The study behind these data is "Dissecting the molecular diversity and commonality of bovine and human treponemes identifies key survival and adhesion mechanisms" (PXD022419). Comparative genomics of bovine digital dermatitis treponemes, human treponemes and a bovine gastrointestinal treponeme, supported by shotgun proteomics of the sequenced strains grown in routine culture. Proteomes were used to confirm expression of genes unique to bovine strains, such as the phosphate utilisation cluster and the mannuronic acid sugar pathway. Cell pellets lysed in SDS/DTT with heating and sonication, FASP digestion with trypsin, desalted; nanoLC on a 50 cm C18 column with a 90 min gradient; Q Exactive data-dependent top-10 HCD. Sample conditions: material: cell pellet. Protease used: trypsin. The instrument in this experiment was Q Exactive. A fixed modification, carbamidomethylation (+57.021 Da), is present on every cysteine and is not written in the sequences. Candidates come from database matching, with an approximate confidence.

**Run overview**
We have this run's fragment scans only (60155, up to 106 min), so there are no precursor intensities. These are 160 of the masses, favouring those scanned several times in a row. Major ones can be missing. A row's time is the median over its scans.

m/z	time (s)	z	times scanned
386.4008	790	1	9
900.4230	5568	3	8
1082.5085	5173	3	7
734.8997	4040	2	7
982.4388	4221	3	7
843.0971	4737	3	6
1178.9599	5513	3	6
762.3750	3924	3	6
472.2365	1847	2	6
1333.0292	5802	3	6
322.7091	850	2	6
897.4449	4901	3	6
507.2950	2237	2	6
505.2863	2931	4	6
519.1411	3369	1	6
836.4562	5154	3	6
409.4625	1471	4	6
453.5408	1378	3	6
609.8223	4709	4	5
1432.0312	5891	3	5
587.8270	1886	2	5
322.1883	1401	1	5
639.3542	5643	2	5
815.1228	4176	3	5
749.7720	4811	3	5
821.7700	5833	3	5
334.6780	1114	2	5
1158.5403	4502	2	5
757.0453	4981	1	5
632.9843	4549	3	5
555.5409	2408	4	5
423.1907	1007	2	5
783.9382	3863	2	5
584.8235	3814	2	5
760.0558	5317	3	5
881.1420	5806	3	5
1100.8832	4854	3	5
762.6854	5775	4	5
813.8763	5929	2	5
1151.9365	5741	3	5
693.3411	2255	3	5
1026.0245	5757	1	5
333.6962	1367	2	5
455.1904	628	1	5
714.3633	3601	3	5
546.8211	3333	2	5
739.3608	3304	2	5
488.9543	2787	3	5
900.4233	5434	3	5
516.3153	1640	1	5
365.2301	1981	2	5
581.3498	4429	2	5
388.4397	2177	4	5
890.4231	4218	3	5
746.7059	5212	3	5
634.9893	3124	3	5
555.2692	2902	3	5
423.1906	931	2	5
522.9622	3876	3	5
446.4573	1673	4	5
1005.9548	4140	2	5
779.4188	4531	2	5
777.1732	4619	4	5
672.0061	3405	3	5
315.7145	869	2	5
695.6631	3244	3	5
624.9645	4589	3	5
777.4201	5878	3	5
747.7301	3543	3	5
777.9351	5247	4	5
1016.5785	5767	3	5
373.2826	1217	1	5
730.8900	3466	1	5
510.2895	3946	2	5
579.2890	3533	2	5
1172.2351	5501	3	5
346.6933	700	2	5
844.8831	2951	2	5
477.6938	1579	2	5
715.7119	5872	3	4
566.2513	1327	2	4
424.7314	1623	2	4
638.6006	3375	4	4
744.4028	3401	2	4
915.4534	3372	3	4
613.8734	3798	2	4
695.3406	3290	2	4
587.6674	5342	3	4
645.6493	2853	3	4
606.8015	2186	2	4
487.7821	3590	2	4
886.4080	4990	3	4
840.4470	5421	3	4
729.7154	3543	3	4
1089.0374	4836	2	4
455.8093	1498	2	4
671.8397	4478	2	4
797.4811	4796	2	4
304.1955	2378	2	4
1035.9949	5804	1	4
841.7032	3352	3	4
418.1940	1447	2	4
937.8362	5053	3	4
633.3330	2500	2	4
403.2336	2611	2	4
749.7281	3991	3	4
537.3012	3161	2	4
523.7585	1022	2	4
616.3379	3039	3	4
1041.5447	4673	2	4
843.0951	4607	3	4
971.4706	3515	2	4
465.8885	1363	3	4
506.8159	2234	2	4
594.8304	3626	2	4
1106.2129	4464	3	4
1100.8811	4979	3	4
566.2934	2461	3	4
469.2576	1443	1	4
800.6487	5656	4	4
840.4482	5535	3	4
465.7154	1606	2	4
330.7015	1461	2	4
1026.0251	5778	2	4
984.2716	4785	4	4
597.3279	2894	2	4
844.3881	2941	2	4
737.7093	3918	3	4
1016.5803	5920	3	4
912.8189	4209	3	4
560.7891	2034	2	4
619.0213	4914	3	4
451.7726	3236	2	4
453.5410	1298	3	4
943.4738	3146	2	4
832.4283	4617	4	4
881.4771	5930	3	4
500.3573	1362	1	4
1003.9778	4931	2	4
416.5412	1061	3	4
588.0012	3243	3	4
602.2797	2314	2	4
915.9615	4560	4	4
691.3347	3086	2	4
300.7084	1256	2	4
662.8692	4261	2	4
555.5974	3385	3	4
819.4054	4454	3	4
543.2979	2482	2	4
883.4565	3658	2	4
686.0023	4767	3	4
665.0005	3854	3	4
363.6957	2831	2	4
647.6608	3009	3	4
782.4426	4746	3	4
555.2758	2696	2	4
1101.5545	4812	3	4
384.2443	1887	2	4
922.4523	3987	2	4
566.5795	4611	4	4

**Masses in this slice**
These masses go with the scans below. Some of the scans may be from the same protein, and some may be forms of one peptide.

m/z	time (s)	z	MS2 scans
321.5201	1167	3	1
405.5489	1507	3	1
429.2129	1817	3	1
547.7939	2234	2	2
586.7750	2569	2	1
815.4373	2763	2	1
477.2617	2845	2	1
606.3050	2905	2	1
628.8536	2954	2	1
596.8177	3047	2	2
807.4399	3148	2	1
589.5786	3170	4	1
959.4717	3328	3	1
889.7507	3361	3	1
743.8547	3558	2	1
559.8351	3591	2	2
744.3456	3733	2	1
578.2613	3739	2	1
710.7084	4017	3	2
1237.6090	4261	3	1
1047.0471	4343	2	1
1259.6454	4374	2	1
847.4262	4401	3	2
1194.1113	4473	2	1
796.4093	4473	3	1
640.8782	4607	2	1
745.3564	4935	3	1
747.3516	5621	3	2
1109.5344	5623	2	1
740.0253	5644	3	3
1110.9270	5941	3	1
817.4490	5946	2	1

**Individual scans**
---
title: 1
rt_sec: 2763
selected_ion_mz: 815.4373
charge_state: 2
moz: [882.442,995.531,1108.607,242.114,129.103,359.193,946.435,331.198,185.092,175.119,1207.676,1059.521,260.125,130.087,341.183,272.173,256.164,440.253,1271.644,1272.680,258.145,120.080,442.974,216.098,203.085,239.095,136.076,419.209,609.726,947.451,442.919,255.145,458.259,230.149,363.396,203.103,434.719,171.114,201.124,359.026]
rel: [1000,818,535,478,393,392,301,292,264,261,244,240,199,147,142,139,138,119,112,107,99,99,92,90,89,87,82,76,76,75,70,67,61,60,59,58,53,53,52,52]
Peak identities: 175.119 -> y1, 185.092 -> b2-H2O, 203.103 -> b2, 242.114 -> b3-H2O, 255.145 -> y2-NH3, 256.164 -> int GVV, 258.145 -> int TGV, 260.125 -> b3, 272.173 -> y2, 331.198 -> a4, 341.183 -> b4-H2O, 359.193 -> b4, 419.209 -> y3, 440.253 -> b5-H2O, 458.259 -> b5, 882.442 -> y8-CH4SO, 946.435 -> y8, 995.531 -> y9-CH4SO, 1059.521 -> y9, 1108.607 -> y10-CH4SO, 1207.676 -> y11-CH4SO
Interpretation: TTGVVILGQNEVM[Oxidation]PR 99%

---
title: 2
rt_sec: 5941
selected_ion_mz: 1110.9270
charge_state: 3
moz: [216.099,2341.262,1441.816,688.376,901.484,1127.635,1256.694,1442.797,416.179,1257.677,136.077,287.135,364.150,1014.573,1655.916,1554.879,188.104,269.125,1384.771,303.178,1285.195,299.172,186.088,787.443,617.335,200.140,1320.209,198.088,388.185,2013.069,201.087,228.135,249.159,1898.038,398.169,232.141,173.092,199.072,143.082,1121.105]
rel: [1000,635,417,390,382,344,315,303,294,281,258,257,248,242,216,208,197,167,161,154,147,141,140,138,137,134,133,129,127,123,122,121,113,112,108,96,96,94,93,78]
Peak identities: 136.077 -> Y immonium, 173.092 -> int TA, 186.088 -> int AN, 188.104 -> a2, 198.088 -> b2-H2O, 199.072 -> b2-NH3, 200.140 -> int NI-CO, 201.087 -> int AE, 216.099 -> b2, 228.135 -> int NI, 232.141 -> y2, 269.125 -> b3-H2O, 287.135 -> b3, 299.172 -> int LAN, 303.178 -> y3, 364.150 -> int AEY, 388.185 -> a4, 398.169 -> b4-H2O, 416.179 -> b4, 617.335 -> y6, 688.376 -> y7, 787.443 -> y8, 901.484 -> y9, 1014.573 -> y10, 1127.635 -> y11, 1256.694 -> y12, 1320.209 -> y25^2, 1384.771 -> y13, 1441.816 -> y14, 1554.879 -> y15, 1655.916 -> y16, 1898.038 -> y18, 2013.069 -> y19, 2341.262 -> y22
Interpretation: NTAEYLANITNIDLETLGKELLNVASNIAGR 99%

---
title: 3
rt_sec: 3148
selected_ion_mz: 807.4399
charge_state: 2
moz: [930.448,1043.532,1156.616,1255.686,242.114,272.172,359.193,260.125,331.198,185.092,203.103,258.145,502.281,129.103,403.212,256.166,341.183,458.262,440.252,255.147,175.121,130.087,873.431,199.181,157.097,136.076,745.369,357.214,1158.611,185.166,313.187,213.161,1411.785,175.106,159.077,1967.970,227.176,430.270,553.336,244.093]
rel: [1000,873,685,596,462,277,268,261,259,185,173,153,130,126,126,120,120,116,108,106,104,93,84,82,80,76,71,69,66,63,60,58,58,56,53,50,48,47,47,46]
Against scan 1, the neutral mass is about 15.99 Da lighter. Recurring here: that scan's b2, b3, b4, b5, y1 and y2. Shifted by that mass: that scan's y3 to 403.212, y8 to 930.448, y9 to 1043.532.
Peak identities: 129.103 -> int GV-CO, 157.097 -> int GV, 159.077 -> int TG, 175.106 -> a2, 175.121 -> y1, 185.092 -> b2-H2O, 185.166 -> int VI-CO, 199.181 -> int IL-CO, 203.103 -> b2, 213.161 -> int VI, 227.176 -> int IL, 242.114 -> b3-H2O, 244.093 -> int NE, 255.147 -> y2-NH3, 256.166 -> int GVV, 258.145 -> int TGV, 260.125 -> b3, 272.172 -> y2, 331.198 -> a4, 341.183 -> b4-H2O, 357.214 -> int TGVV, 359.193 -> b4, 403.212 -> y3, 430.270 -> a5, 440.252 -> b5-H2O, 458.262 -> b5, 502.281 -> y4, 553.336 -> b6-H2O, 745.369 -> y6, 873.431 -> y7, 930.448 -> y8, 1043.532 -> y9, 1156.616 -> y10, 1255.686 -> y11, 1411.785 -> y13
Interpretation: TTGVVILGQNEVMPR 99%

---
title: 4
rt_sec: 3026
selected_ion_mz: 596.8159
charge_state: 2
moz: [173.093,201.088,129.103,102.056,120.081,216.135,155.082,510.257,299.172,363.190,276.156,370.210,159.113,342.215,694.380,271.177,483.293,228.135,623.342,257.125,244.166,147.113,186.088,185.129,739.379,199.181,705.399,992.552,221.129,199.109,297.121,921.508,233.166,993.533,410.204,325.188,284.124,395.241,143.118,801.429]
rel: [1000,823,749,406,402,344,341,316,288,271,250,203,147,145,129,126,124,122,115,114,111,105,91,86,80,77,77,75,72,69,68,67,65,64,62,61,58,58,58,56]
Peak identities: 102.056 -> E immonium, 120.081 -> F immonium, 173.093 -> a2, 185.129 -> int LA, 186.088 -> int AGG, 201.088 -> b2, 216.135 -> int SK, 228.135 -> int GGL, 276.156 -> y2, 299.172 -> int AGGL, 363.190 -> y3, 510.257 -> y4, 623.342 -> y5, 694.380 -> y6, 921.508 -> y9, 992.552 -> y10
Interpretation: AEAGGLAIFSKE 99%

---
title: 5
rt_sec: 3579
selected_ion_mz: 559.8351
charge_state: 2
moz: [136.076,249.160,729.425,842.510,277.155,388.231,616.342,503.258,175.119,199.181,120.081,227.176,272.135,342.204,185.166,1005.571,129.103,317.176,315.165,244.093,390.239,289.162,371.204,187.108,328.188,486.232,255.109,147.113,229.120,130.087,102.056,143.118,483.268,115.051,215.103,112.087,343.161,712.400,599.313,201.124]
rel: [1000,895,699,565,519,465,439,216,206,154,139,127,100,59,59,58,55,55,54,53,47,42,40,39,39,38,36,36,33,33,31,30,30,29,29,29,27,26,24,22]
Peak identities: 112.087 -> R-NH3 immonium, 136.076 -> Y immonium, 175.119 -> y1, 187.108 -> int DV-CO, 199.181 -> int IL-CO, 201.124 -> int LD-CO, 215.103 -> int DV, 227.176 -> int IL, 229.120 -> int LD, 249.160 -> a2, 272.135 -> y2-NH3, 277.155 -> b2, 289.162 -> y2, 328.188 -> int LDV, 342.204 -> int LLD, 371.204 -> y3-NH3, 388.231 -> y3, 390.239 -> b3, 486.232 -> y4-NH3, 503.258 -> y4, 599.313 -> y5-NH3, 616.342 -> y5, 712.400 -> y6-NH3, 729.425 -> y6, 842.510 -> y7, 1005.571 -> y8
Interpretation: LYILLDVNR 99%

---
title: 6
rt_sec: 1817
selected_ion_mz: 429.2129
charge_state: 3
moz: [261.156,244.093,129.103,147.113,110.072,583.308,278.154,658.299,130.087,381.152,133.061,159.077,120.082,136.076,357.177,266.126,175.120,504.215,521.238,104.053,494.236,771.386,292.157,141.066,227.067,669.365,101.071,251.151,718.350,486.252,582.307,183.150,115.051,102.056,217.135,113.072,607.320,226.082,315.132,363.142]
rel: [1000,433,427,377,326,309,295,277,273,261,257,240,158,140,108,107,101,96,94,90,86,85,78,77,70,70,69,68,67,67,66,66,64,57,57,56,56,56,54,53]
Peak identities: 101.071 -> Q immonium, 104.053 -> M immonium, 110.072 -> H immonium, 129.103 -> y1-H2O, 130.087 -> y1-NH3, 141.066 -> b2-H2O, 147.113 -> y1, 159.077 -> b2, 278.154 -> y2, 315.132 -> int ADQ, 357.177 -> int DQL, 381.152 -> int HQD, 494.236 -> int IHQD, 504.215 -> y4-NH3, 521.238 -> y4, 658.299 -> y5, 771.386 -> y6
Interpretation: SADQLIHQDMK 99%

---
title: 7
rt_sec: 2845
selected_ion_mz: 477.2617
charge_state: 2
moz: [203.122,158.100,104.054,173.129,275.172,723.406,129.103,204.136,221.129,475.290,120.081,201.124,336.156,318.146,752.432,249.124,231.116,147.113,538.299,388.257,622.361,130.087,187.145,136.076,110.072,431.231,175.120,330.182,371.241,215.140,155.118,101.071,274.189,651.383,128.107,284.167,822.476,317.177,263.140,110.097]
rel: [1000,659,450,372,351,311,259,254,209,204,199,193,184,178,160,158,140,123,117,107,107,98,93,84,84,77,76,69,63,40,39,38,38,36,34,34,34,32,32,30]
Peak identities: 104.054 -> M immonium, 120.081 -> F immonium, 129.103 -> y1-H2O, 130.087 -> y1-NH3, 147.113 -> y1, 173.129 -> int VT-CO, 201.124 -> int VT, 203.122 -> a2, 204.136 -> y2, 221.129 -> int TF-CO, 231.116 -> b2, 249.124 -> int TF, 275.172 -> y3, 318.146 -> int TFS-H2O, 336.156 -> int TFS, 388.257 -> y4, 475.290 -> y5, 622.361 -> y6, 723.406 -> y7, 822.476 -> y8
Interpretation: MVTFSLAGK 99%

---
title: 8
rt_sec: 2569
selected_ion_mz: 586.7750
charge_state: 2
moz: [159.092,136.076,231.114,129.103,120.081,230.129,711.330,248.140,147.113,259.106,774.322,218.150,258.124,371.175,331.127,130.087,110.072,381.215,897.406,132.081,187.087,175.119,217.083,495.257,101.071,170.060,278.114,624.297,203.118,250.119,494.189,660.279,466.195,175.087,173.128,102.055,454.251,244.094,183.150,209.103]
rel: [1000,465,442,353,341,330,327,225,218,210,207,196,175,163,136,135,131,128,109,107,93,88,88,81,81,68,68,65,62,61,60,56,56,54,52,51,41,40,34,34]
Peak identities: 101.071 -> a1, 102.055 -> E immonium, 120.081 -> F immonium, 129.103 -> y1-H2O, 130.087 -> y1-NH3, 136.076 -> Y immonium, 147.113 -> y1, 159.092 -> W immonium, 217.083 -> int SE, 218.150 -> y2, 244.094 -> int EN, 248.140 -> a2, 250.119 -> int NY-CO, 258.124 -> b2-H2O, 259.106 -> b2-NH3, 278.114 -> int NY, 331.127 -> int SEN, 381.215 -> y3, 494.189 -> int SENY, 495.257 -> y4, 624.297 -> y5, 660.279 -> b5-H2O, 711.330 -> y6, 774.322 -> b6-H2O, 897.406 -> y7
Interpretation: QFWSENYAK 99%

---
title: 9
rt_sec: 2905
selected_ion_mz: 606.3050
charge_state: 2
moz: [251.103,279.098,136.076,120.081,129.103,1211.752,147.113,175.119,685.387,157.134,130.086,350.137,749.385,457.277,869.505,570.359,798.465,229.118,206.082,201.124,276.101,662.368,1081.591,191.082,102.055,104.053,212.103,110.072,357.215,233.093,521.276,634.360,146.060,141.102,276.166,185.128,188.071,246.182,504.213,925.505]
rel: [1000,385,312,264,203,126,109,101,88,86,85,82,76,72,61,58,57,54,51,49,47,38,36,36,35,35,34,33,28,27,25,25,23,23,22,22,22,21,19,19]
Peak identities: 104.053 -> M immonium, 129.103 -> y1-H2O, 130.086 -> y1-NH3, 136.076 -> Y immonium, 147.113 -> y1, 157.134 -> int AI-CO, 185.128 -> int AI, 201.124 -> int ID-CO, 229.118 -> int ID, 246.182 -> y2, 251.103 -> a2, 276.101 -> int M[Oxidation]Q, 279.098 -> b2, 350.137 -> b3, 357.215 -> y3-NH3, 457.277 -> y4-CH4SO, 504.213 -> int DIM[Oxidation]Q, 521.276 -> y4, 570.359 -> y5-CH4SO, 634.360 -> y5, 685.387 -> y6-CH4SO, 749.385 -> y6, 869.505 -> y8-CH4SO
Interpretation: DYAIDIM[Oxidation]QVK 99%

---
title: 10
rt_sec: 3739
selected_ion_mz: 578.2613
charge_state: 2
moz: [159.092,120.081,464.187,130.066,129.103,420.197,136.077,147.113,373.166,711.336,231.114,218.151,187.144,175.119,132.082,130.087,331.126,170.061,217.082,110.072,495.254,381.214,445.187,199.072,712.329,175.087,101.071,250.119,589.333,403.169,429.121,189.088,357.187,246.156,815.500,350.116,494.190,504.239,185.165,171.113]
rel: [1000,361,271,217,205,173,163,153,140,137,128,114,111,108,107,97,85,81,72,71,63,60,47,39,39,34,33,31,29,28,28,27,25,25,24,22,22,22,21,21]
Compared with scan 8, the neutral mass is about 17.03 Da lighter. The peaks in common include scan 8's y1, y2, y3, y4 and y6.
Peak identities: 101.071 -> Q immonium, 120.081 -> F immonium, 129.103 -> y1-H2O, 130.087 -> y1-NH3, 136.077 -> Y immonium, 147.113 -> y1, 159.092 -> W immonium, 189.088 -> int SE-CO, 199.072 -> int SE-H2O, 217.082 -> int SE, 218.151 -> y2, 231.114 -> a2, 331.126 -> int SEN, 381.214 -> y3, 445.187 -> b3, 494.190 -> int SENY, 495.254 -> y4, 711.336 -> y6
Interpretation: [Gln->pyro-Glu]-QFWSENYAK 99%

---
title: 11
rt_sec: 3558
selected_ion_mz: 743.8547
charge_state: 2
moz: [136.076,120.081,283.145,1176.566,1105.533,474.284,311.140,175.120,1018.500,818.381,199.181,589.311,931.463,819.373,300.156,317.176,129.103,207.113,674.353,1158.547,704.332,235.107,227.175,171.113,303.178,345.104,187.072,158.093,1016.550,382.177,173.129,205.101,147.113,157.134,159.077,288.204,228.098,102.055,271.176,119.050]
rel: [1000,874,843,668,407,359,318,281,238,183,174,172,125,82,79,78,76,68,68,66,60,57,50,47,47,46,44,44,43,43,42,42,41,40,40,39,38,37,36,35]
Peak identities: 120.081 -> F immonium, 136.076 -> Y immonium, 158.093 -> y1-NH3, 159.077 -> int AS, 175.120 -> y1, 207.113 -> int YA-CO, 235.107 -> int YA, 271.176 -> y2-NH3, 283.145 -> a2, 288.204 -> y2, 311.140 -> b2, 345.104 -> int NDD, 382.177 -> b3, 474.284 -> y3, 589.311 -> y4, 704.332 -> y5, 818.381 -> y6, 931.463 -> y7, 1018.500 -> y8, 1105.533 -> y9, 1158.547 -> y10-H2O, 1176.566 -> y10
Interpretation: FYASSINDDWLR 99%

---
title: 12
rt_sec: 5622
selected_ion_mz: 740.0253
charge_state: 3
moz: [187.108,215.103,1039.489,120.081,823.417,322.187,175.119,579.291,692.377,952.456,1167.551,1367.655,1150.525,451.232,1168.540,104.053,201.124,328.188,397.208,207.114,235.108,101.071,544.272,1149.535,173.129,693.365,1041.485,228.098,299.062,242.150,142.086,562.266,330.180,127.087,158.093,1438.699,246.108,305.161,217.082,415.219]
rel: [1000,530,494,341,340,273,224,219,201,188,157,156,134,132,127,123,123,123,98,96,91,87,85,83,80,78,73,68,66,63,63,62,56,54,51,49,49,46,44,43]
Peak identities: 101.071 -> Q immonium, 104.053 -> M immonium, 120.081 -> F immonium, 158.093 -> y1-NH3, 173.129 -> int LS-CO, 175.119 -> y1, 187.108 -> a2, 201.124 -> int LS, 207.114 -> int SF-CO, 215.103 -> b2, 217.082 -> int SE, 228.098 -> int SAS-H2O, 235.108 -> int SF, 242.150 -> int LQ, 246.108 -> int SAS, 305.161 -> y2-NH3, 322.187 -> y2, 328.188 -> b3, 397.208 -> b4-H2O, 415.219 -> b4, 451.232 -> y3, 544.272 -> b5-H2O, 562.266 -> y4-NH3, 579.291 -> y4, 692.377 -> y5, 823.417 -> y6, 952.456 -> y7, 1039.489 -> y8, 1149.535 -> y9-H2O, 1150.525 -> y9-NH3, 1167.551 -> y9, 1367.655 -> y11, 1438.699 -> y12
Interpretation: DVLSFMSASLQSEMLQEFR 99%

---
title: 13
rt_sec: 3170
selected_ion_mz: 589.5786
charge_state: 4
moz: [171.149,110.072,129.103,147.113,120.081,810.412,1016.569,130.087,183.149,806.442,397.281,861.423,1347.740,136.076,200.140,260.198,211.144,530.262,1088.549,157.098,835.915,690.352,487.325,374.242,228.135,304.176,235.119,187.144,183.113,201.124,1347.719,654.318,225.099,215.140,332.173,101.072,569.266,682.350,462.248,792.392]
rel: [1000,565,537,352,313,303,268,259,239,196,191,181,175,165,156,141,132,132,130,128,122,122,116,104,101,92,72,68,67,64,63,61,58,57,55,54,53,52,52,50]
Peak identities: 101.072 -> Q immonium, 110.072 -> H immonium, 120.081 -> F immonium, 129.103 -> y1-H2O, 130.087 -> y1-NH3, 147.113 -> y1, 157.098 -> int VG, 171.149 -> a2, 183.149 -> int PI-CO, 187.144 -> int TI-CO, 200.140 -> int IN-CO, 211.144 -> int PI, 215.140 -> int TI, 225.099 -> int SH, 228.135 -> int IN, 235.119 -> int PH, 260.198 -> y2, 332.173 -> int PPH, 374.242 -> y3, 487.325 -> y4, 530.262 -> int PIFGD, 806.442 -> y7, 1347.740 -> y12
Interpretation: VVGVSSHTIQPPHPIFGDINIK 90%

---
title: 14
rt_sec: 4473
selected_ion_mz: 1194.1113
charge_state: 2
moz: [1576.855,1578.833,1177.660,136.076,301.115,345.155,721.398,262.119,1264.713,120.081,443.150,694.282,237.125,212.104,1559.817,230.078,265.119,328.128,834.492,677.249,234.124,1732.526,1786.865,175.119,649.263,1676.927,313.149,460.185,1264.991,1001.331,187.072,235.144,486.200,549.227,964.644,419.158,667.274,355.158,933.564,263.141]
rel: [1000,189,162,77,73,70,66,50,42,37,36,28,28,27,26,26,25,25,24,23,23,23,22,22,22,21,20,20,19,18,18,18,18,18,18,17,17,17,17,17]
Peak identities: 120.081 -> F immonium, 136.076 -> Y immonium, 175.119 -> y1, 187.072 -> b2, 212.104 -> int PN, 230.078 -> int DN, 234.124 -> int NF-CO, 235.144 -> int YV-CO, 237.125 -> int TY-CO, 262.119 -> int NF, 263.141 -> int YV, 265.119 -> int TY, 301.115 -> b3, 313.149 -> int PNT, 549.227 -> b5, 694.282 -> b6-H2O, 721.398 -> y6, 834.492 -> y7, 933.564 -> y8, 1177.660 -> y10, 1264.713 -> y11, 1559.817 -> y14-NH3, 1576.855 -> y14
Interpretation: ADNFTYVPNTSPFVIGVYNLR 99%

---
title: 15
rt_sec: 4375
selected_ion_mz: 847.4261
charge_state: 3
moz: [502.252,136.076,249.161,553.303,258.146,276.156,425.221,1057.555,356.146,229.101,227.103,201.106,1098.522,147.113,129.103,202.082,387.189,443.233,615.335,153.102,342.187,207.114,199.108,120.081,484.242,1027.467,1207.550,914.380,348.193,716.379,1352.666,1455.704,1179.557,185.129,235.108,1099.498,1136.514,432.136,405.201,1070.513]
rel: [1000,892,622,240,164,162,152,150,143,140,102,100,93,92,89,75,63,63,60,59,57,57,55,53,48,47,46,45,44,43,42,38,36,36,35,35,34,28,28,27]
Peak identities: 129.103 -> y1-H2O, 136.076 -> Y immonium, 147.113 -> y1, 185.129 -> int LA, 199.108 -> int PE-CO, 201.106 -> int PM-CO, 202.082 -> int SN, 207.114 -> int YA-CO, 227.103 -> int PE, 229.101 -> int PM, 235.108 -> int YA, 249.161 -> a2, 258.146 -> y2-H2O, 276.156 -> y2, 342.187 -> int PML, 348.193 -> b3, 356.146 -> int PEE, 387.189 -> y3-H2O, 405.201 -> y3, 443.233 -> int PMLT, 484.242 -> y4-H2O, 502.252 -> y4, 615.335 -> y5, 716.379 -> y6, 914.380 -> b8, 1027.467 -> b9, 1057.555 -> y9, 1070.513 -> a10, 1098.522 -> b10
Interpretation: IYANDSDLLAISNAPMLTIPEEK with a sodium ion in place of a proton (+21.982 Da) (unlocalised) 90%

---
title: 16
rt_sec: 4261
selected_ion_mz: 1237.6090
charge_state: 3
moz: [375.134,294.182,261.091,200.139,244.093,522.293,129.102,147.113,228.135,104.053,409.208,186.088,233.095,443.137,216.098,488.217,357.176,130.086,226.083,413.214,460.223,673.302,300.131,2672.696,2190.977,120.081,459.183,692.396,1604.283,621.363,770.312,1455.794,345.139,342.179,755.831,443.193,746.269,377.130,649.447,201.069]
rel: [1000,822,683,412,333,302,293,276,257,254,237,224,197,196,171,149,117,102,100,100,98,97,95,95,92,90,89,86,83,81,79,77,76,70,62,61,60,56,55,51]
Peak identities: 104.053 -> M immonium, 120.081 -> F immonium, 129.102 -> y1-H2O, 130.086 -> y1-NH3, 147.113 -> y1, 186.088 -> int NA, 200.139 -> int NI-CO, 216.098 -> int NT, 226.083 -> int EN-H2O, 228.135 -> int NI, 233.095 -> a2, 244.093 -> int EN, 261.091 -> b2, 294.182 -> y2, 300.131 -> int NAN, 342.179 -> int NIN, 345.139 -> int TNE, 357.176 -> int ENI, 375.134 -> b3, 409.208 -> y3, 413.214 -> int NINA, 459.183 -> int NTNE, 460.223 -> a4, 488.217 -> b4, 522.293 -> y4, 621.363 -> y5, 673.302 -> b6, 692.396 -> y6, 770.312 -> b7-NH3
Interpretation: MENINANINTNEITQENYSDALREQLAVIDFK 90%

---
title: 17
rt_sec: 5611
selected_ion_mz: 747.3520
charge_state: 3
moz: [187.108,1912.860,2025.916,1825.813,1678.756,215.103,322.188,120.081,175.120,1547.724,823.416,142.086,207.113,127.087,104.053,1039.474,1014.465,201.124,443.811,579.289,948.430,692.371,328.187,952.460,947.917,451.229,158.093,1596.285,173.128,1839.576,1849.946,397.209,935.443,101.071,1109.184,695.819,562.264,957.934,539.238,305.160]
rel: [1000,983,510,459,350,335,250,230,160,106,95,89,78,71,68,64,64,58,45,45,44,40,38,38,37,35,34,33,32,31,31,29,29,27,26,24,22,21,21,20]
Peak identities: nothing assigned
Interpretation: unassigned

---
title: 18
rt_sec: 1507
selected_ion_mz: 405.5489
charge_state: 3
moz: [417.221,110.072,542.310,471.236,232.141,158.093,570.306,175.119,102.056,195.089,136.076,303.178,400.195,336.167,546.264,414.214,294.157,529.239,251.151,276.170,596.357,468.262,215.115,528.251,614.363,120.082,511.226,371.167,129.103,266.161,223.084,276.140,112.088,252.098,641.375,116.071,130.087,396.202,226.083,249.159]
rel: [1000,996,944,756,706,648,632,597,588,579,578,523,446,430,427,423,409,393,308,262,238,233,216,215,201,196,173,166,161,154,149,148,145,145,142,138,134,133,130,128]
Peak identities: 102.056 -> E immonium, 110.072 -> H immonium, 112.088 -> R-NH3 immonium, 136.076 -> Y immonium, 158.093 -> y1-NH3, 175.119 -> y1, 195.089 -> int HG, 215.115 -> y2-NH3, 232.141 -> y2, 249.159 -> a2, 251.151 -> int IH, 294.157 -> int HGV, 303.178 -> y3, 396.202 -> b3-H2O, 400.195 -> y4-NH3, 414.214 -> b3, 417.221 -> y4, 471.236 -> b4, 528.251 -> y5-H2O, 529.239 -> y5-NH3, 542.310 -> a5, 546.264 -> y5, 570.306 -> b5
Interpretation: YIHGVVENAGR 99%

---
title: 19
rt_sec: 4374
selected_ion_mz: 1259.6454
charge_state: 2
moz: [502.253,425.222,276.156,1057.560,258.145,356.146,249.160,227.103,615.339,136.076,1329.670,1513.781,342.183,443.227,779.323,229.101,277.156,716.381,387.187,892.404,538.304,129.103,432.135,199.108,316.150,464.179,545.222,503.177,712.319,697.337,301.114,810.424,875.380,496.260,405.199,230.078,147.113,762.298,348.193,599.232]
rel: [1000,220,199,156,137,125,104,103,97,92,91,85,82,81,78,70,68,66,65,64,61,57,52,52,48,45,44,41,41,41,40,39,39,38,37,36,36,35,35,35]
Compared with scan 15, the neutral mass is about 21.98 Da lighter. The peaks in common include scan 15's b3, y1, y2, y3, y4, y5, y6 and y9. Moved by the same mass: scan 15's b8 to 892.404.
Peak identities: 129.103 -> y1-H2O, 136.076 -> Y immonium, 147.113 -> y1, 199.108 -> int PE-CO, 227.103 -> int PE, 229.101 -> int PM, 230.078 -> int ND, 249.160 -> a2, 258.145 -> y2-H2O, 276.156 -> y2, 277.156 -> b2, 301.114 -> int AND, 316.150 -> int SDL, 342.183 -> int PML, 348.193 -> b3, 356.146 -> int PEE, 387.187 -> y3-H2O, 405.199 -> y3, 432.135 -> int NDSD, 464.179 -> int YAND, 502.253 -> y4, 615.339 -> y5, 716.381 -> y6, 762.298 -> b7-NH3, 779.323 -> b7, 875.380 -> b8-NH3, 892.404 -> b8, 1057.560 -> y9, 1329.670 -> y12, 1513.781 -> y14
Interpretation: IYANDSDLLAISNAPMLTIPEEK 99%

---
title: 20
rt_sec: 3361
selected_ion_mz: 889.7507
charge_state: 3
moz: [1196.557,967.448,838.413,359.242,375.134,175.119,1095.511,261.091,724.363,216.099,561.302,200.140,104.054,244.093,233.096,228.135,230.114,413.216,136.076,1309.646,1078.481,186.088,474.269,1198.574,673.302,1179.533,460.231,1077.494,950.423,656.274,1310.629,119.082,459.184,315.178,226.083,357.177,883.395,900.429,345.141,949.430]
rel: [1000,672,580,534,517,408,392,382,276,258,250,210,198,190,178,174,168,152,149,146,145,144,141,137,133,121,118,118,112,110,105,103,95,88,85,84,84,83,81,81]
Compared with scan 16, the neutral mass is about 1043.57 Da lighter. Recurring here: scan 16's b2, b3 and b6.
Peak identities: 104.054 -> M immonium, 136.076 -> Y immonium, 175.119 -> y1, 186.088 -> int NA, 200.140 -> int NI-CO, 216.099 -> int NT, 226.083 -> int EN-H2O, 228.135 -> int NI, 230.114 -> int TQ, 233.096 -> a2, 244.093 -> int EN, 261.091 -> b2, 345.141 -> int TNE, 357.177 -> int ENI, 359.242 -> y3, 375.134 -> b3, 413.216 -> int NINA, 459.184 -> int NTNE, 474.269 -> y4, 561.302 -> y5, 656.274 -> b6-NH3, 673.302 -> b6, 724.363 -> y6, 838.413 -> y7, 883.395 -> b8-NH3, 900.429 -> b8, 950.423 -> y8-NH3, 967.448 -> y8, 1077.494 -> y9-H2O, 1078.481 -> y9-NH3, 1095.511 -> y9, 1179.533 -> y10-NH3, 1196.557 -> y10, 1309.646 -> y11
Interpretation: MENINANINTNEITQENYSDALR 99%

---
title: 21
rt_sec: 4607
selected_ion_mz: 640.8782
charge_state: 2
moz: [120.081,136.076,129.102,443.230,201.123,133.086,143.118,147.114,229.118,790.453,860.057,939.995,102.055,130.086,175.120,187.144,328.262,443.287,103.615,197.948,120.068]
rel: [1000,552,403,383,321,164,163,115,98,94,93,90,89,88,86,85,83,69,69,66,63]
Peak identities: nothing assigned
Interpretation: unidentified

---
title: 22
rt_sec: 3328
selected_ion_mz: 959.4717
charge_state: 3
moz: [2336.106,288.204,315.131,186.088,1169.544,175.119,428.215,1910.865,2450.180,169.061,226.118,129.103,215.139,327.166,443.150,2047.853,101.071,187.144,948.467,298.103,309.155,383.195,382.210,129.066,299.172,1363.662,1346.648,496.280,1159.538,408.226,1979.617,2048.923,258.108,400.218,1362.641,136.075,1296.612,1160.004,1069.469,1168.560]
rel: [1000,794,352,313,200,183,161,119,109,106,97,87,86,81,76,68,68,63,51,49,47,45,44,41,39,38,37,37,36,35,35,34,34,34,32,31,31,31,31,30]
Peak identities: 101.071 -> Q immonium, 169.061 -> b2-NH3, 175.119 -> y1, 186.088 -> b2, 226.118 -> int PQ, 258.108 -> int QE, 288.204 -> y2, 298.103 -> b3-NH3, 309.155 -> int PQT-H2O, 315.131 -> b3, 327.166 -> int PQT, 400.218 -> a4, 428.215 -> b4, 948.467 -> y8, 1168.560 -> y21^2, 1910.865 -> y17, 2336.106 -> y21
Interpretation: GQEILPQTVPESNVASQQSEESLDIR and a sodium ion in place of a proton (+21.982 Da), position not fixed by the fragments 40%

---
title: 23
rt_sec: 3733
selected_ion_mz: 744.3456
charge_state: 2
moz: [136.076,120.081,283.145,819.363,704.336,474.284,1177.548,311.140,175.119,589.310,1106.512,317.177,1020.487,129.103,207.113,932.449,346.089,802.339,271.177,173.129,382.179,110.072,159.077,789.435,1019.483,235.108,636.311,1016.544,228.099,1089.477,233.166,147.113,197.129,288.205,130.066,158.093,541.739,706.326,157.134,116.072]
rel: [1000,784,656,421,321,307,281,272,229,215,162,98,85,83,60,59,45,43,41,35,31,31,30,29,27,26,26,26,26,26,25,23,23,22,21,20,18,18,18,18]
Against scan 11, the neutral mass is about 0.98 Da heavier. The peaks in common include that scan's b2, b3, y1, y2, y3, y4 and y5. Shifted by that mass: scan 11's y6 to 819.363, y7 to 932.449, y8 to 1019.483, y9 to 1106.512, y10 to 1177.548.
Peak identities: 120.081 -> F immonium, 136.076 -> Y immonium, 158.093 -> y1-NH3, 159.077 -> int AS, 175.119 -> y1, 207.113 -> int YA-CO, 235.108 -> int YA, 271.177 -> y2-NH3, 283.145 -> a2, 288.205 -> y2, 311.140 -> b2, 346.089 -> int N[Deamidated]DD, 382.179 -> b3, 474.284 -> y3, 589.310 -> y4, 704.336 -> y5, 802.339 -> y6-NH3, 819.363 -> y6, 932.449 -> y7, 1019.483 -> y8, 1089.477 -> y9-NH3, 1106.512 -> y9, 1177.548 -> y10
Interpretation: FYASSIN[Deamidated]DDWLR 99%

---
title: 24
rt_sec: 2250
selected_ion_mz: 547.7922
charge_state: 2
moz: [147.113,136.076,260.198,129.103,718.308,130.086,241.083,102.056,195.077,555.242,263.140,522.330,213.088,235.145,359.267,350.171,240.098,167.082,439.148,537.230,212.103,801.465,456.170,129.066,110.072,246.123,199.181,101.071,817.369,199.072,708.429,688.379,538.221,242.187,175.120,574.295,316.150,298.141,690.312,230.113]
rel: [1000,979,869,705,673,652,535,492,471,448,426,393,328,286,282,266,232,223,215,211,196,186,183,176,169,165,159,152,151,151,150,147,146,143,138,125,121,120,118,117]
Peak identities: 101.071 -> a1, 102.056 -> E immonium, 129.103 -> y1-H2O, 130.086 -> y1-NH3, 136.076 -> Y immonium, 147.113 -> y1, 230.113 -> a2, 235.145 -> int VY-CO, 240.098 -> b2-H2O, 241.083 -> b2-NH3, 242.187 -> y2-H2O, 260.198 -> y2, 263.140 -> int VY, 298.141 -> int ESV-H2O, 316.150 -> int ESV, 350.171 -> int SVY, 359.267 -> y3, 456.170 -> b4-H2O, 522.330 -> y4, 555.242 -> b5-H2O, 708.429 -> y6, 718.308 -> b6-H2O, 817.369 -> b7-H2O
Interpretation: QEESVYVLK 99%

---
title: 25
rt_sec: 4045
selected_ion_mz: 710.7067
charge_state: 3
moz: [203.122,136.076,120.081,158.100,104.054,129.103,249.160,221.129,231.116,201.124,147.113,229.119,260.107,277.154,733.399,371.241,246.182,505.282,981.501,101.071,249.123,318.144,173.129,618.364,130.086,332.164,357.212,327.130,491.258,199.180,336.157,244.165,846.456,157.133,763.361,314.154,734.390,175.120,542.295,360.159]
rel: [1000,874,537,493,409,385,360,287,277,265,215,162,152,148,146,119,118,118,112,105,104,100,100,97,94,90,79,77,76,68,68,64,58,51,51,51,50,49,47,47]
Peak identities: 101.071 -> Q immonium, 104.054 -> M immonium, 120.081 -> F immonium, 129.103 -> y1-H2O, 130.086 -> y1-NH3, 136.076 -> Y immonium, 147.113 -> y1, 173.129 -> int VT-CO, 201.124 -> int VT, 203.122 -> a2, 221.129 -> int TF-CO, 229.119 -> int ID, 231.116 -> b2, 246.182 -> y2, 249.123 -> int TF, 260.107 -> int MQ, 314.154 -> b3-H2O, 318.144 -> int TFS-H2O, 332.164 -> b3, 336.157 -> int TFS, 357.212 -> y3-NH3, 360.159 -> int DIM, 505.282 -> y4, 618.364 -> y5, 733.399 -> y6
Interpretation: MVTFSLAGKDYAIDIMQVK 90%

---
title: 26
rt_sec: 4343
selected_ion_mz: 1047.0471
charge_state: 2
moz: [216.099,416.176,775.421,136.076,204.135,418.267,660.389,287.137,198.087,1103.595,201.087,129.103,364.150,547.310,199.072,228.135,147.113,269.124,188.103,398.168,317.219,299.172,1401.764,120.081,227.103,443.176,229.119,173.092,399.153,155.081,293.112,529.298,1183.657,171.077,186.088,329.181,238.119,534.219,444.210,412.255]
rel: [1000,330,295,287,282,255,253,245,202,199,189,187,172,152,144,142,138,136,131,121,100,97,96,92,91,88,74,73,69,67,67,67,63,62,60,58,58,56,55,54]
Relative to scan 2, this peptide measures about 1237.68 Da lighter. Shared peaks include that scan's b2, b3 and b4. Moved by the same mass: scan 2's y14 to 204.135 (y2 here), y22 to 1103.595 (y10 here).
Peak identities: 129.103 -> y1-H2O, 136.076 -> Y immonium, 147.113 -> y1, 155.081 -> int TA-H2O, 173.092 -> int TA, 186.088 -> int AN, 188.103 -> a2, 198.087 -> b2-H2O, 199.072 -> b2-NH3, 201.087 -> int AE, 204.135 -> y2, 216.099 -> b2, 228.135 -> int NI, 229.119 -> int ID, 269.124 -> b3-H2O, 287.137 -> b3, 293.112 -> int EY, 299.172 -> int LAN, 317.219 -> y3, 329.181 -> int NIT, 364.150 -> int AEY, 398.168 -> b4-H2O, 399.153 -> b4-NH3, 412.255 -> int LANI, 416.176 -> b4, 418.267 -> y4, 444.210 -> int TNID, 529.298 -> y5-H2O, 547.310 -> y5, 660.389 -> y6, 775.421 -> y7, 1103.595 -> y10, 1401.764 -> y13
Interpretation: NTAEYLANITNIDLETLGK 99%

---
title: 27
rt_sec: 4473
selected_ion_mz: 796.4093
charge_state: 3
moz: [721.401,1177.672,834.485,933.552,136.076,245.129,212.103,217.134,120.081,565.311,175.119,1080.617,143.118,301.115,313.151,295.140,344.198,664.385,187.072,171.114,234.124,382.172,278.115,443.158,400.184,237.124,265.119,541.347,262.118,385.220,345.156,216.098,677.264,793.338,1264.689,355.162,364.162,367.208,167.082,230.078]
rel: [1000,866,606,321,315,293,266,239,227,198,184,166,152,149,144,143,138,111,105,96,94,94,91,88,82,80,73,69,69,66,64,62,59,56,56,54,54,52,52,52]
Same neutral mass as scan 14, at another charge and at about the same time. The peaks in common include scan 14's b2, b3, y1, y6, y7, y8 and y10.
Peak identities: 120.081 -> F immonium, 136.076 -> Y immonium, 143.118 -> int IG-CO, 171.114 -> int IG, 175.119 -> y1, 187.072 -> b2, 212.103 -> int PN, 216.098 -> int NT, 217.134 -> int PF-CO, 230.078 -> int DN, 234.124 -> int NF-CO, 237.124 -> int TY-CO, 245.129 -> int PF, 262.118 -> int NF, 265.119 -> int TY, 278.115 -> int YN, 295.140 -> int PNT-H2O, 301.115 -> b3, 313.151 -> int PNT, 344.198 -> int PFV, 385.220 -> y3-NH3, 400.184 -> int PNTS, 565.311 -> y4, 664.385 -> y5, 721.401 -> y6, 834.485 -> y7, 933.552 -> y8, 1080.617 -> y9, 1177.672 -> y10
Interpretation: ADNFTYVPNTSPFVIGVYNLR 99%

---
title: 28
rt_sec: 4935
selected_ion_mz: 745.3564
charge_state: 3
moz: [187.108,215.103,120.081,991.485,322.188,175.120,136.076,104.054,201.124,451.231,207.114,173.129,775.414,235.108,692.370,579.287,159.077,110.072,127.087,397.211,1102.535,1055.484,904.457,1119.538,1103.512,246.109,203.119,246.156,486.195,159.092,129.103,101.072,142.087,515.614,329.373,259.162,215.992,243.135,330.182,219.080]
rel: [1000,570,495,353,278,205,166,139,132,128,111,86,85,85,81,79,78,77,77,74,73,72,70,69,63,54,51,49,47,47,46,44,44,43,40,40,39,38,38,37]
Relative to scan 12, this peptide measures about 15.99 Da heavier. Shared peaks include that scan's b2, y1, y2, y3, y4 and y5. Moved by the same mass: scan 12's y8 to 1055.484.
Peak identities: 101.072 -> Q immonium, 104.054 -> M immonium, 120.081 -> F immonium, 159.077 -> int SA, 173.129 -> int LS-CO, 175.120 -> y1, 187.108 -> a2, 201.124 -> int LS, 207.114 -> int SF-CO, 215.103 -> b2, 219.080 -> int MS, 235.108 -> int SF, 246.109 -> int SAS, 322.188 -> y2, 397.211 -> b4-H2O, 451.231 -> y3, 579.287 -> y4, 692.370 -> y5, 775.414 -> y6-CH4SO, 904.457 -> y7-CH4SO, 991.485 -> y8-CH4SO, 1055.484 -> y8, 1119.538 -> y9-CH4SO
Interpretation: DVLSFMSASLQSEM[Oxidation]LQEFR 90%

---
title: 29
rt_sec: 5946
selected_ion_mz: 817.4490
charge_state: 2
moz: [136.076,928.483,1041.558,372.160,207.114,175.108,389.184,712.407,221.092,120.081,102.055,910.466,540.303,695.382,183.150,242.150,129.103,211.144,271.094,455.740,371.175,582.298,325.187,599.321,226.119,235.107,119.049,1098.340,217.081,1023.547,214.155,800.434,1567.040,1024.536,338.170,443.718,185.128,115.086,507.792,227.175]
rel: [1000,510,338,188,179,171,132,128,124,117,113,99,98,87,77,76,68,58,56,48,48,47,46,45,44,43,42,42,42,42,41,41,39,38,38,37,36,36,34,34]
Peak identities: 102.055 -> E immonium, 136.076 -> Y immonium, 175.108 -> y2, 183.150 -> int PL-CO, 185.128 -> int LA, 207.114 -> int AY-CO, 211.144 -> int PL, 214.155 -> a2, 217.081 -> int SE, 221.092 -> int YG, 227.175 -> int LL, 235.107 -> int AY, 242.150 -> b2, 325.187 -> b3-CH4SO, 338.170 -> y3, 371.175 -> b3-H2O, 372.160 -> b3-NH3, 389.184 -> b3, 540.303 -> int PLLSE, 582.298 -> b5-NH3, 599.321 -> b5, 695.382 -> b6-NH3, 712.407 -> b6, 910.466 -> b8-H2O, 928.483 -> b8, 1023.547 -> b9-H2O, 1024.536 -> b9-NH3, 1041.558 -> b9
Interpretation: QLM[Oxidation]PLLSEILAAYGV 99%

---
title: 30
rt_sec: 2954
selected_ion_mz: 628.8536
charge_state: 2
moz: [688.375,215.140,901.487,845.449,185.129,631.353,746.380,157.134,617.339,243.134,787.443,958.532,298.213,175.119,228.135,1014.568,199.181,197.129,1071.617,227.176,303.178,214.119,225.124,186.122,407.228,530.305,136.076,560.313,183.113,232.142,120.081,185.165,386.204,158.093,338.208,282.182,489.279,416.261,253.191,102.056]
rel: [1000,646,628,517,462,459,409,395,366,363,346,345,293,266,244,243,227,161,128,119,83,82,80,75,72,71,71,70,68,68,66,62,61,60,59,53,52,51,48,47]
Relative to scan 2, this peptide measures about 2074.07 Da lighter. The peaks in common include that scan's y2, y3, y6, y7, y8, y9 and y10.
Peak identities: 102.056 -> a1, 158.093 -> y1-NH3, 175.119 -> y1, 186.122 -> int NV-CO, 199.181 -> int LL-CO, 214.119 -> int NV, 215.140 -> a2, 225.124 -> b2-H2O, 227.176 -> int LL, 228.135 -> int LN, 232.142 -> y2, 243.134 -> b2, 303.178 -> y3, 338.208 -> b3-H2O, 386.204 -> int ASNI, 416.261 -> y4, 530.305 -> y5, 617.339 -> y6, 688.375 -> y7, 787.443 -> y8, 901.487 -> y9, 1014.568 -> y10
Interpretation: ELLNVASNIAGR 99%
Likely interfering peptide: AIIIVDAANTVR (2+, m/z 628.37): 185.129 -> b2, 298.213 -> b3, 489.279 -> y4, 560.313 -> y5, 631.353 -> y6, 746.380 -> y7, 845.449 -> y8, 958.532 -> y9, 1071.617 -> y10

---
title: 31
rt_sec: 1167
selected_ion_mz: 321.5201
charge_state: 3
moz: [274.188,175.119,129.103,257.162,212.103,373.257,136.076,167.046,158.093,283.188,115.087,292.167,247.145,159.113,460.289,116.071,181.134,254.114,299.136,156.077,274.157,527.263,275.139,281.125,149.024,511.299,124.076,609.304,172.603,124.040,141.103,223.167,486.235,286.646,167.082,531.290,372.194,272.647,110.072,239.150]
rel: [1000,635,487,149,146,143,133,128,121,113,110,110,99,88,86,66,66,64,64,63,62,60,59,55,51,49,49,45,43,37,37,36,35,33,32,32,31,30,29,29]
Peak identities: 136.076 -> Y immonium, 158.093 -> y1-NH3, 175.119 -> y1, 212.103 -> int PN, 257.162 -> y2-NH3, 274.157 -> b2-H2O, 274.188 -> y2, 275.139 -> b2-NH3, 281.125 -> int PNS-H2O, 286.646 -> b5-H2O^2, 292.167 -> b2, 299.136 -> int PNS, 372.194 -> b3-NH3, 373.257 -> y3, 460.289 -> y4, 486.235 -> b4-NH3
Interpretation: KYPNSVVR 99%

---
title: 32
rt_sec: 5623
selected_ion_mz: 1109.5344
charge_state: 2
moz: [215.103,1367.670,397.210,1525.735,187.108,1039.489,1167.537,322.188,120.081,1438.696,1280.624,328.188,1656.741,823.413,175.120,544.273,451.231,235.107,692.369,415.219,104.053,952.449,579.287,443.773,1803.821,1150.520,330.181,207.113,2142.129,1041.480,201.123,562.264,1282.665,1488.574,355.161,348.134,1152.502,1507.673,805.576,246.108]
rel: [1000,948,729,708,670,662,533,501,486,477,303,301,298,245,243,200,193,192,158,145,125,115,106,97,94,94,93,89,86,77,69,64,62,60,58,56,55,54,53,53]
The same neutral mass as scan 12, in a different charge state and at about the same time. Shared peaks include scan 12's y4, y5, y6, y7, y8, y9, y11 and y12.
Peak identities: 104.053 -> M immonium, 120.081 -> F immonium, 175.120 -> y1, 187.108 -> a2, 201.123 -> int LS, 207.113 -> int SF-CO, 215.103 -> b2, 235.107 -> int SF, 246.108 -> int SAS, 322.188 -> y2, 328.188 -> b3, 397.210 -> b4-H2O, 415.219 -> b4, 451.231 -> y3, 544.273 -> b5-H2O, 562.264 -> y4-NH3, 579.287 -> y4, 692.369 -> y5, 823.413 -> y6, 952.449 -> y7, 1039.489 -> y8, 1150.520 -> y9-NH3, 1167.537 -> y9, 1280.624 -> y10, 1367.670 -> y11, 1438.696 -> y12, 1525.735 -> y13, 1656.741 -> y14, 1803.821 -> y15
Interpretation: DVLSFMSASLQSEMLQEFR 99%

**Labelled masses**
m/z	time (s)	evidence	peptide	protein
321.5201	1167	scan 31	KYPNSVVR	cheR
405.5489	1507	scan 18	YIHGVVENAGR	cheR
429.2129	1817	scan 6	SADQLIHQDMK	inorganic diphosphatase (A0A0B7H255)
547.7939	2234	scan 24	QEESVYVLK	inorganic diphosphatase (A0A0B7H255)
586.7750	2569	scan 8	QFWSENYAK	cheR
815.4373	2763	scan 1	TTGVVILGQNEVM[Oxidation]PR	cheR
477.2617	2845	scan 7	MVTFSLAGK	cheR
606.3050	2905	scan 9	DYAIDIM[Oxidation]QVK	cheR
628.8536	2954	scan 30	ELLNVASNIAGR	inorganic diphosphatase (A0A0B7H255)
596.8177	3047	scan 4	AEAGGLAIFSKE	cheR
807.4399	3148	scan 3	TTGVVILGQNEVMPR	cheR
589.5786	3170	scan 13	VVGVSSHTIQPPHPIFGDINIK	cheR
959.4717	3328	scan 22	GQEILPQTVPESNVASQQSEESLDIR + a sodium ion in place of a proton (+21.982 Da) (site open) (only a guess)	cheR, if the peptide is right
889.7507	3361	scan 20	MENINANINTNEITQENYSDALR	cheR
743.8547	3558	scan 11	FYASSINDDWLR	cheR
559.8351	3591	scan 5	LYILLDVNR	cheR
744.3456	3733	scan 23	FYASSIN[Deamidated]DDWLR	cheR
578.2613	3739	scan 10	[Gln->pyro-Glu]-QFWSENYAK	cheR
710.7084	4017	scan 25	MVTFSLAGKDYAIDIMQVK	cheR
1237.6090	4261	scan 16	MENINANINTNEITQENYSDALREQLAVIDFK	cheR
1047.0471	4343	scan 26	NTAEYLANITNIDLETLGK	inorganic diphosphatase (A0A0B7H255)
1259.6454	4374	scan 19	IYANDSDLLAISNAPMLTIPEEK	cheR
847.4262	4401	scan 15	IYANDSDLLAISNAPMLTIPEEK plus a sodium ion in place of a proton (+21.982 Da), site not determined	cheR
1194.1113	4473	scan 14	ADNFTYVPNTSPFVIGVYNLR	cheR
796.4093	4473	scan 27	ADNFTYVPNTSPFVIGVYNLR	cheR
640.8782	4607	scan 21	unassigned	-
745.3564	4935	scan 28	DVLSFMSASLQSEM[Oxidation]LQEFR	cheR
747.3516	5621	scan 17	unassigned	-
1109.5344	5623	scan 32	DVLSFMSASLQSEMLQEFR	cheR
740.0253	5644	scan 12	DVLSFMSASLQSEMLQEFR	cheR
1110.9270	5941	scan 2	NTAEYLANITNIDLETLGKELLNVASNIAGR	inorganic diphosphatase (A0A0B7H255)
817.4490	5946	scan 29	QLM[Oxidation]PLLSEILAAYGV	inorganic diphosphatase (A0A0B7H255)

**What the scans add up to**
- Scans 1, 3, 4, 5, 7, 8, 9, 10, 11, 12, 13, 14, 15, 16, 18, 19, 20, 23, 25, 27, 28, 31 and 32: 16 peptides of CheR methyltransferase, SAM binding domain protein (cheR, A0A0B7GXL6, Treponema phagedenis). These scans cover residues 1-51, 56-76, 124-165, 219-230, 267-275, 312-342, 392-410, 415-429 and 436-447 of its 447 residues. Scan 22 may belong here too.
- Scans 2, 6, 24, 26, 29 and 30: 6 peptides of inorganic diphosphatase (TPHV1_510063, A0A0B7H255, Treponema phagedenis). These scans cover residues 416-457, 533-541 and 549-563 of its 563 residues.